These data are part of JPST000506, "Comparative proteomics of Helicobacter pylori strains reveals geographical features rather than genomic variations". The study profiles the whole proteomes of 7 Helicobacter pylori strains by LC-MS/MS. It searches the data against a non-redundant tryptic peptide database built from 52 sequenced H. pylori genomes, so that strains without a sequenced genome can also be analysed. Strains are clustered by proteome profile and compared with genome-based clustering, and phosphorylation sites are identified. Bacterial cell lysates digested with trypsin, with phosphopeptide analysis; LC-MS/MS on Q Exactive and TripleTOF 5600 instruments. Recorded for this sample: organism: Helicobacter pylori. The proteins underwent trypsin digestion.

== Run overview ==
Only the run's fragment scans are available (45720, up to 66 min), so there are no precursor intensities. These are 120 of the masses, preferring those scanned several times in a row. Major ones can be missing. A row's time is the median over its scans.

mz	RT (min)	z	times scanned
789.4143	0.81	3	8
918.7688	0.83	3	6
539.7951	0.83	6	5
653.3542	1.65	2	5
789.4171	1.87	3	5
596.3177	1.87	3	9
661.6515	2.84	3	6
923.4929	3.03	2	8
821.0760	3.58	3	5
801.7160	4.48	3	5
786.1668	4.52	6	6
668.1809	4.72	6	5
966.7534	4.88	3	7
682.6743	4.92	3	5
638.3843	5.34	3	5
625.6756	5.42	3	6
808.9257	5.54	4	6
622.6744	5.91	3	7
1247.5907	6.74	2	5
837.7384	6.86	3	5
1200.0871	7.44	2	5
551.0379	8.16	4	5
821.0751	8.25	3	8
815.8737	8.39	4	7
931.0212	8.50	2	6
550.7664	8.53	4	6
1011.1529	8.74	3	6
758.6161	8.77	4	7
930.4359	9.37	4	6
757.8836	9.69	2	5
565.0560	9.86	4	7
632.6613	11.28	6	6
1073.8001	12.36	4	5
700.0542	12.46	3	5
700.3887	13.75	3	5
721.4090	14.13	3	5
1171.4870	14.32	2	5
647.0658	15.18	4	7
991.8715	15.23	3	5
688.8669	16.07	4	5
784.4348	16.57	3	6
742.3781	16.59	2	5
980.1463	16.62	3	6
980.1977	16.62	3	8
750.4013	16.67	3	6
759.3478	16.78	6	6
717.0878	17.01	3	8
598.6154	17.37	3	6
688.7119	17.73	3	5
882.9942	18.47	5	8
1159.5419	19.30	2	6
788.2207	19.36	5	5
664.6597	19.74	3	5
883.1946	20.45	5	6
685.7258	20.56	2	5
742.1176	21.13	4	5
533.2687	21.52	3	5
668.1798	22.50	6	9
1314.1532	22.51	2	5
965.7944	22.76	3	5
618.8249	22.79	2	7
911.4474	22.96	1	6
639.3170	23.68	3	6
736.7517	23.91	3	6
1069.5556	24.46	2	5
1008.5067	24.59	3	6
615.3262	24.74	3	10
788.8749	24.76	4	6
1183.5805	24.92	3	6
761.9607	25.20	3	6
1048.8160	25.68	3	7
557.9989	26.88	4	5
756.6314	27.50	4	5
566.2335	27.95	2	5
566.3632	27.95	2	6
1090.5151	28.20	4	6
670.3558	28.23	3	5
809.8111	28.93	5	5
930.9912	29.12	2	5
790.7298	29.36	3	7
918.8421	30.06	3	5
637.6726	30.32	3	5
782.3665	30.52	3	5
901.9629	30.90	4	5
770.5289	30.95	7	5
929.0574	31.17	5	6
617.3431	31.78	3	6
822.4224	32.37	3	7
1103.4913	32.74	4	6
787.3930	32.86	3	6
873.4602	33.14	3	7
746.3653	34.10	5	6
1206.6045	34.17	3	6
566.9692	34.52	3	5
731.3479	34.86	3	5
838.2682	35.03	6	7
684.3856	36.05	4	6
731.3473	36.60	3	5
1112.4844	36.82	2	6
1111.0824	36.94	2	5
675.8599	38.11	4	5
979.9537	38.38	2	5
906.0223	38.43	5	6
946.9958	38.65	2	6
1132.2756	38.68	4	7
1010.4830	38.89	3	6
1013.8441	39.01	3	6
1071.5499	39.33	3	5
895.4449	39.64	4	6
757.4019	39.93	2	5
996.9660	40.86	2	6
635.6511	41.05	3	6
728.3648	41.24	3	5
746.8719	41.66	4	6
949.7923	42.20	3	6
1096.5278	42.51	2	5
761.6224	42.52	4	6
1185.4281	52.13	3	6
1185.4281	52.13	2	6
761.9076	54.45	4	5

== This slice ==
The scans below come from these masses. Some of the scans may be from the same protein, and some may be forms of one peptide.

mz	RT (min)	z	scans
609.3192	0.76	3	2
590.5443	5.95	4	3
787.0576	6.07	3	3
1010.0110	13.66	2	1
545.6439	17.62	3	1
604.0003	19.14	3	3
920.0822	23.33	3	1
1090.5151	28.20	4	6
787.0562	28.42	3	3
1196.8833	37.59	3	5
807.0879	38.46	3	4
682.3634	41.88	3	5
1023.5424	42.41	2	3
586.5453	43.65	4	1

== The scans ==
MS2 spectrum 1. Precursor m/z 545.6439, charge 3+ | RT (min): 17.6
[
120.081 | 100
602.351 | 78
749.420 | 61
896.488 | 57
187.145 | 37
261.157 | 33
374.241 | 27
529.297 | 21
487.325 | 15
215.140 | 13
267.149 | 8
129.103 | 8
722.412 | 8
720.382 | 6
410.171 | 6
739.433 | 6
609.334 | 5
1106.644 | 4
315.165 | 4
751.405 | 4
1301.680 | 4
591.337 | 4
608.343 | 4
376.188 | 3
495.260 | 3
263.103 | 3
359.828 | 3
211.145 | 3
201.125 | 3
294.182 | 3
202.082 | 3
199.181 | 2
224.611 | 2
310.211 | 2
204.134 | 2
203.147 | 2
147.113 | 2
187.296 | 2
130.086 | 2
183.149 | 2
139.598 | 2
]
Call: TLLNSPLFFDILGGK (99%)
Peak assignments: 147.11 is y1 +K; 204.13 is y2 +G; 261.16 is y3 +G; 374.24 is y4 +L; 487.33 is y5 +I; 602.35 is y6 +D; 749.42 is y7 +F; 896.49 is y8 +F; 215.14 is b2 +TL; 529.30 is b5 +LNS; 739.43 is b7 +PL; 129.10 is y1-18; 130.09 is y1-17; 310.21 is b3-18; 608.34 is b6-18; 722.41 is b7-17; 187.15 is a2; 183.15 is int PL-28; 202.08 is int NS; 211.15 is int PL; 263.10 is int FD; 315.17 is int LNS; 376.19 is int FDI; 410.17 is int FFD; 120.08 is Imm-F

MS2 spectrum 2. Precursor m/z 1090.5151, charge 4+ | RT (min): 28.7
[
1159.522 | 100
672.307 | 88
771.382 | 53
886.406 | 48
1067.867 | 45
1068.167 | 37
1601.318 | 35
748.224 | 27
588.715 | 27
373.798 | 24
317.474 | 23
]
Call: NHASYVVDWSPM[+15.9949]GC[+57.0215]QTGFYLTVLNHDNYTEILEVLEK (60%)
Peak assignments: 672.31 is b6; 771.38 is b7 +V; 886.41 is b8 +D; 1159.52 is b10 +WS

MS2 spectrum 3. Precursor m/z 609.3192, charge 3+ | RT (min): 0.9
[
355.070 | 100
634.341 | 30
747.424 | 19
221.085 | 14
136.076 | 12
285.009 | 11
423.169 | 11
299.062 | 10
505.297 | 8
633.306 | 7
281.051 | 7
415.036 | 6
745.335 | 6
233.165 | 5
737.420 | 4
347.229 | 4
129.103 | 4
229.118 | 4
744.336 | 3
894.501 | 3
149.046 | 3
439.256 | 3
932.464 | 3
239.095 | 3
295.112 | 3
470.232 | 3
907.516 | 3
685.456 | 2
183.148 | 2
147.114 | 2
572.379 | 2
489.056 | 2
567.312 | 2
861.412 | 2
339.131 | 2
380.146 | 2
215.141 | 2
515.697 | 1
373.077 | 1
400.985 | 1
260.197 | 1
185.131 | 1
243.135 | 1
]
Call: M[+15.9949]FQPLLDAFIESASIK (99%)
Peak assignments: 147.11 is y1 +K; 260.20 is y2 +I; 347.23 is y3 +S; 505.30 is y5 +SA; 634.34 is y6 +E; 747.42 is y7 +I; 894.50 is y8 +F; 295.11 is b2 +M[+15.9949]F; 423.17 is b3 +Q; 633.31 is b5 +PL; 861.41 is b7 +LD; 932.46 is b8 +A; 129.10 is y1-18; 439.26 is int PLLD

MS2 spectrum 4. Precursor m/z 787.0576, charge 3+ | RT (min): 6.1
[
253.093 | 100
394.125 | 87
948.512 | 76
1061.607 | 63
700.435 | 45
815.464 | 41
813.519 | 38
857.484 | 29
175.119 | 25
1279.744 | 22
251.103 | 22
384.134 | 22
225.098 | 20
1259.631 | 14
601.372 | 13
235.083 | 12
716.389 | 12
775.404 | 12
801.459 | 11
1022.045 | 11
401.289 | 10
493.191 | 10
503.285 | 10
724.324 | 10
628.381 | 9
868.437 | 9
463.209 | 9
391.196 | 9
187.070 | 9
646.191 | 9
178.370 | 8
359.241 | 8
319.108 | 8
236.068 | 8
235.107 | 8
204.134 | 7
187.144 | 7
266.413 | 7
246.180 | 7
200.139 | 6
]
Call: DHMDM[+15.9949]PSLHSLEHLVAEIIR (85%)
Peak assignments: 175.12 is y1 +R; 401.29 is y3 +II; 601.37 is y5 +AE; 700.44 is y6 +V; 813.52 is y7 +L; 1279.74 is y11; 857.48 is y15^2; 253.09 is b2 +DH; 384.13 is b3 +M; 646.19 is b5 +DM[+15.9949]; 1061.61 is y9-18; 235.08 is b2-18; 225.10 is a2

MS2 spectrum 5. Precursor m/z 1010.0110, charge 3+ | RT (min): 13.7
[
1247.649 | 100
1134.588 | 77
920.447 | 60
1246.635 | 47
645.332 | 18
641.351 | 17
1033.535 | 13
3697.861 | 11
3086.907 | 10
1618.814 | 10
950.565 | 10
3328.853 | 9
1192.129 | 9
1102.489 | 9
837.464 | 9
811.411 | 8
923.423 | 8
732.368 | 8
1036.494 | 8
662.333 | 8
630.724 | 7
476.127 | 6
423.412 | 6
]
Call: no peptide assigned

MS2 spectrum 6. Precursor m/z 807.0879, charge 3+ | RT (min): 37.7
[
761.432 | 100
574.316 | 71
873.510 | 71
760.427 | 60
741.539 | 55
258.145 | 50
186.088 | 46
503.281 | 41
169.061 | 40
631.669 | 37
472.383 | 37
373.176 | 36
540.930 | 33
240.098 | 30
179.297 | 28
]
Call: NAASLSADGALNLYNALSVALNEK (60%)
Peak assignments: 503.28 is y4; 574.32 is y5 +A; 760.43 is y7 +SV; 873.51 is y8 +L; 186.09 is b2 +NA; 258.15 is y2-18; 373.18 is y3-17; 169.06 is b2-17; 240.10 is b3-17

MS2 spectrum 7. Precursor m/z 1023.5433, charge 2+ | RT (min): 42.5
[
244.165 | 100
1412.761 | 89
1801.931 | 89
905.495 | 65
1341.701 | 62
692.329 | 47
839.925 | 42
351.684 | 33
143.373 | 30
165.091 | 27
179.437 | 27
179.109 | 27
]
Call: EGYLAVAMSGEIVLRPDPK isolated at M+1 (60%)
Peak assignments: 244.17 is y2 +PK; 1341.70 is y12; 1412.76 is y13 +A; 1801.93 is b17

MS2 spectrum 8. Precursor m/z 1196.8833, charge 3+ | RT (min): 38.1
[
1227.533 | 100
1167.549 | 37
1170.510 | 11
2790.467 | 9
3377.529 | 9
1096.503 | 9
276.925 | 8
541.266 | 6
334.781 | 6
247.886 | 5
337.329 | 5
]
Call: RVFYTGENEAPNFNLFDYAIGFDELDFNDR (60%)
Peak assignments: 1170.51 is y9; 1227.53 is y10 +G; 1096.50 is b9; 1167.55 is b10 +A

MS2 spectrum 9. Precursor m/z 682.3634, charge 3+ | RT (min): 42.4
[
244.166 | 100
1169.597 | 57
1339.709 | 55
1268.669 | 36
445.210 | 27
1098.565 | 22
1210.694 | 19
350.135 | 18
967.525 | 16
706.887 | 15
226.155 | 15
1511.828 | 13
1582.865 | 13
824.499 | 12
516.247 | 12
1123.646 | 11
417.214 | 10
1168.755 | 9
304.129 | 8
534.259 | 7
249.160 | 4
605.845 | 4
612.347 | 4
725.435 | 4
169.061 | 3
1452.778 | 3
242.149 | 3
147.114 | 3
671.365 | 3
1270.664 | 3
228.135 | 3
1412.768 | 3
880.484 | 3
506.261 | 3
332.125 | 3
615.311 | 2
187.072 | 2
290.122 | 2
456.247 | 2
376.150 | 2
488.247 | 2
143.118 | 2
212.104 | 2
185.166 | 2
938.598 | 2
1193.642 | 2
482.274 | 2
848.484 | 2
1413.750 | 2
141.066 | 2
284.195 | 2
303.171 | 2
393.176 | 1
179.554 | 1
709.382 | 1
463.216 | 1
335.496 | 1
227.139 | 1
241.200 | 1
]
Call: EGYLAVAMSGEIVLRPDPK (99%)
Peak assignments: 147.11 is y1 +K; 244.17 is y2 +P; 456.25 is y4 +PD; 612.35 is y5 +R; 725.44 is y6 +L; 824.50 is y7 +V; 1123.65 is y10 +GEI; 1210.69 is y11 +S; 605.85 is y11^2; 671.37 is y12^2 +M; 1412.77 is y13 +A; 706.89 is y13^2; 1511.83 is y14 +V; 1582.87 is y15 +A; 848.48 is y16^2 +L; 187.07 is b2 +EG; 350.14 is b3 +Y; 463.22 is b4 +L; 534.26 is b5 +A; 226.16 is y2-18; 227.14 is y2-17; 1193.64 is y11-17; 169.06 is b2-18; 332.13 is b3-18; 445.21 is b4-18; 516.25 is b5-18; 615.31 is b6-18; 506.26 is a5; 242.15 is int AVA; 482.27 is int LRPD

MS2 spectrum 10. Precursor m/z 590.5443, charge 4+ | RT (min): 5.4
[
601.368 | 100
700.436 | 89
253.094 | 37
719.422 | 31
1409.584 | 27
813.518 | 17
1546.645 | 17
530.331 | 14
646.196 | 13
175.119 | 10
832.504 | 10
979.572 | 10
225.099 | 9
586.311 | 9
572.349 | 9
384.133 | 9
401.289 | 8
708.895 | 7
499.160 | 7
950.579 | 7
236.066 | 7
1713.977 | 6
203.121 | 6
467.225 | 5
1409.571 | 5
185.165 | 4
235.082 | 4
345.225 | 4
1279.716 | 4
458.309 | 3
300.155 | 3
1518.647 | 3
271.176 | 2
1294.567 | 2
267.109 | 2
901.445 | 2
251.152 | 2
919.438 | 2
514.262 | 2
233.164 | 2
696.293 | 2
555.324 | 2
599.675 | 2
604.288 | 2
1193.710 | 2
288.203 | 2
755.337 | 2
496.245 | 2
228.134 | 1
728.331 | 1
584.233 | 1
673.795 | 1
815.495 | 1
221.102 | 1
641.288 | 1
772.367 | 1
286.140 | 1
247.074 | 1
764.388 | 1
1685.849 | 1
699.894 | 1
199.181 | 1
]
The same neutral mass as scan 4, at another charge. Recurring here: that scan's b2, b3, b5, y1, y3, y5, y6 and y7.
Call: DHMDM[+15.9949]PSLHSLEHLVAEIIR (99%)
Peak assignments: 175.12 is y1 +R; 288.20 is y2 +I; 401.29 is y3 +I; 530.33 is y4 +E; 601.37 is y5 +A; 700.44 is y6 +V; 813.52 is y7 +L; 950.58 is y8 +H; 1713.98 is y15; 253.09 is b2 +DH; 384.13 is b3 +M; 499.16 is b4 +D; 646.20 is b5 +M[+15.9949]; 584.23 is b10^2; 1409.58 is b12 +LE; 1546.65 is b13 +H; 271.18 is y2-17; 699.89 is y12-18^2; 235.08 is b2-18; 696.29 is b12-18^2; 225.10 is a2; 1518.65 is a13; 247.07 is int MD; 251.15 is int LH; 267.11 is int EH; 300.16 is int VAE; 467.23 is int HSLE
Likely also present: INTANFQFLFNLGLR/3 at m/z 589.99, with 228.13 is b2; 345.23 is y3; 458.31 is y4; 514.26 is b5; 572.35 is y5; 719.42 is y6; 832.50 is y7; 979.57 is y8

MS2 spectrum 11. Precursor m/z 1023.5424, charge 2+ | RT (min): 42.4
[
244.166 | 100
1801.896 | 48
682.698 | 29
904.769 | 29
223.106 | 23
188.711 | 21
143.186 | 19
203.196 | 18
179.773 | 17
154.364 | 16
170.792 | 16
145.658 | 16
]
Call: EGYLAVAMSGEIVLRPDPK isolated at M+1 (60%)
Peak assignments: 244.17 is y2 +PK; 1801.90 is b17

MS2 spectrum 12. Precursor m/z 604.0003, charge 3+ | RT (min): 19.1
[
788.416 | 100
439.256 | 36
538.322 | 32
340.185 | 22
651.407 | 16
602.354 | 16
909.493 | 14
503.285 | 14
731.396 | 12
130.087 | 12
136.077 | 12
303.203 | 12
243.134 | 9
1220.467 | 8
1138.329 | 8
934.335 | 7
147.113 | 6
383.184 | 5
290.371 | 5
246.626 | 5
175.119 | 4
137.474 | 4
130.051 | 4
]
Call: PLEVVLEELGEVAEGVK (99%)
Peak assignments: 147.11 is y1 +K; 303.20 is y3 +GV; 503.29 is y5 +AE; 602.35 is y6 +V; 731.40 is y7 +E; 788.42 is y8 +G; 340.19 is b3 +PLE; 439.26 is b4 +V; 538.32 is b5 +V; 651.41 is b6 +L; 909.49 is b8 +EE; 130.09 is y1-17; 243.13 is int LE

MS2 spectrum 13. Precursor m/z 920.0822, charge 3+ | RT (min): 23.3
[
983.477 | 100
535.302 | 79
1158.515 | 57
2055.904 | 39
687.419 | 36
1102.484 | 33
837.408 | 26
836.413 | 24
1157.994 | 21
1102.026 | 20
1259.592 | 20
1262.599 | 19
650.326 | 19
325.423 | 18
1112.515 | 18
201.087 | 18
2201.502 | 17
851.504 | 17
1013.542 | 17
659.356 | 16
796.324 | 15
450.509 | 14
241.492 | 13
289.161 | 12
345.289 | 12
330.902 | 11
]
Call: EAVQQFGIDEHNMFEFWDFVGGR (90%)
Peak assignments: 289.16 is y3 +GGR; 535.30 is y5 +FV; 650.33 is y6 +D; 836.41 is y7 +W; 983.48 is y8 +F; 1112.52 is y9 +E; 1259.59 is y10 +F; 2055.90 is y17; 201.09 is b2 +EA

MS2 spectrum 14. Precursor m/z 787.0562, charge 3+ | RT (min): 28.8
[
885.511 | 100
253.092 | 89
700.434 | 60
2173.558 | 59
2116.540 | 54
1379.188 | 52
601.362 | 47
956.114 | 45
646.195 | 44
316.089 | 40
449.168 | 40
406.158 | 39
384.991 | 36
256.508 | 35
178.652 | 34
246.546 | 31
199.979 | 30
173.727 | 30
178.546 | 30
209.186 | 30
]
Call: DHM[+15.9949]DMPSLHSLEHLVAEIIR (35%); DHMDM[+15.9949]PSLHSLEHLVAEIIR (25%)
Same sequence; the site is what is uncertain.
Peak assignments (first sequence): 601.36 is y5; 700.43 is y6 +V; 253.09 is b2 +DH; 646.20 is b5 +M[+15.9949]DM

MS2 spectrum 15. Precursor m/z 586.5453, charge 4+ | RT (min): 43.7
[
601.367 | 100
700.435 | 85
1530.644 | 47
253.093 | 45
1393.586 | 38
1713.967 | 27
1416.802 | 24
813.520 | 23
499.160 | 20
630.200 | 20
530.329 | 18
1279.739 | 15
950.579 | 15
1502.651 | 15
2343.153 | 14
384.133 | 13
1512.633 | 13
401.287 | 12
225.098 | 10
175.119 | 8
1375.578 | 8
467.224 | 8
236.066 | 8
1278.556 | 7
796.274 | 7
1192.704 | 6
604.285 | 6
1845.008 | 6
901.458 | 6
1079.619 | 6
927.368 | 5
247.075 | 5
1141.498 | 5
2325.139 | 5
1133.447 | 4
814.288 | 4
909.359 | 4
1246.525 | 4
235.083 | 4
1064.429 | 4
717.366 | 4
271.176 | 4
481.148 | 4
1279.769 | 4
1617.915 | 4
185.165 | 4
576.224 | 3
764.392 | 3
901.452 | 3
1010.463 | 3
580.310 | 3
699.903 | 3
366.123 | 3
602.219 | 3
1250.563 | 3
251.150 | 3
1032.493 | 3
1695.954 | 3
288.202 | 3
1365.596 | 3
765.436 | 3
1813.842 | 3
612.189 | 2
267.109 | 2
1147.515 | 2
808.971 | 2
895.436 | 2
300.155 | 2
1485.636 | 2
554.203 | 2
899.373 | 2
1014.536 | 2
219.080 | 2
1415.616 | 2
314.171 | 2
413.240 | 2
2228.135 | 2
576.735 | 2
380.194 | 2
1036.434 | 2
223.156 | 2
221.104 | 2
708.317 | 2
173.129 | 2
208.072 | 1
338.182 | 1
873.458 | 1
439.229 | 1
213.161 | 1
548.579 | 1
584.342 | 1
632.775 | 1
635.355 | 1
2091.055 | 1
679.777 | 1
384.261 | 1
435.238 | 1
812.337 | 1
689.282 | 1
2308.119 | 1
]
Against scan 10, this peptide measures about 16.00 Da lighter. The peaks in common include scan 10's y2, y3, y4, y5, y6, y7, y8 and y15. Shifted by that mass: that scan's b5 to 630.20, b12 to 1393.59, b13 to 1530.64.
Call: DHMDMPSLHSLEHLVAEIIR (99%)
Peak assignments: 175.12 is y1 +R; 288.20 is y2 +I; 401.29 is y3 +I; 530.33 is y4 +E; 601.37 is y5 +A; 700.44 is y6 +V; 813.52 is y7 +L; 950.58 is y8 +H; 1079.62 is y9 +E; 1192.70 is y10 +L; 1279.74 is y11 +S; 1416.80 is y12 +H; 765.44 is y13^2 +L; 1713.97 is y15 +PS; 1845.01 is y16 +M; 2091.06 is y18 +MD; 2228.14 is y19 +H; 253.09 is b2 +DH; 384.13 is b3 +M; 499.16 is b4 +D; 630.20 is b5 +M; 814.29 is b7 +PS; 927.37 is b8 +L; 1064.43 is b9 +H; 632.78 is b11^2 +SL; 1393.59 is b12 +E; 1530.64 is b13 +H; 548.58 is b14^3 +L; 1813.84 is b16 +VA; 271.18 is y2-17; 384.26 is y3-17; 584.34 is y5-17; 699.90 is y12-18^2; 1695.95 is y15-18; 235.08 is b2-18; 366.12 is b3-18; 481.15 is b4-18; 612.19 is b5-18; 796.27 is b7-18; 909.36 is b8-18; 1133.45 is b10-18; 1246.53 is b11-18; 1375.58 is b12-18; 1512.63 is b13-18; 225.10 is a2; 899.37 is a8; 1036.43 is a9; 1365.60 is a12; 1502.65 is a13; 2343.15 is p; 185.17 is int LV-28; 213.16 is int LV; 219.08 is int MD-28; 223.16 is int LH-28; 247.08 is int MD; 251.15 is int LH; 267.11 is int EH; 300.16 is int VAE; 314.17 is int AEI; 338.18 is int SLH; 380.19 is int LEH; 413.24 is int LVAE; 467.22 is int HSLE; 635.36 is int PSLHSL

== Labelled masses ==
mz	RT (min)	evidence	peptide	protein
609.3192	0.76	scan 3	M[+15.9949]FQPLLDAFIESASIK	a variant or close relative of fucTa
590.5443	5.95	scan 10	DHMDM[+15.9949]PSLHSLEHLVAEIIR	luxS
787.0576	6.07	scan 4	DHMDM[+15.9949]PSLHSLEHLVAEIIR	luxS
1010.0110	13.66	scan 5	unlabelled	-
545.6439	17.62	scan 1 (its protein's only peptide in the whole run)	TLLNSPLFFDILGGK	hrcA (rests on one peptide)
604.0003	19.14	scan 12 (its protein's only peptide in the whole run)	PLEVVLEELGEVAEGVK	gpsA (rests on one peptide)
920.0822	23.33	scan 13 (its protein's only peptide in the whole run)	EAVQQFGIDEHNMFEFWDFVGGR	pgi (rests on one peptide)
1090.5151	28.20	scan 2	NHASYVVDWSPM[+15.9949]GC[+57.0215]QTGFYLTVLNHDNYTEILEVLEK (uncertain)	luxS, if the peptide is right
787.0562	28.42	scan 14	DHM[+15.9949]DMPSLHSLEHLVAEIIR (only a guess)	luxS, if the peptide is right
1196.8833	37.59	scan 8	RVFYTGENEAPNFNLFDYAIGFDELDFNDR (uncertain)	a variant or close relative of fucTa, if the peptide is right
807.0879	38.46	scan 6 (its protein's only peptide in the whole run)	NAASLSADGALNLYNALSVALNEK (uncertain)	ansB, if the peptide is right (rests on one peptide)
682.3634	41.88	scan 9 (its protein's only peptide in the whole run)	EGYLAVAMSGEIVLRPDPK	a variant or close relative of hpaA (rests on one peptide)
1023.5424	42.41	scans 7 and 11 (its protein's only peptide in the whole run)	EGYLAVAMSGEIVLRPDPK isolated at M+1 (uncertain)	a variant or close relative of hpaA, if the peptide is right (rests on one peptide)
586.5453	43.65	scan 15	DHMDMPSLHSLEHLVAEIIR	luxS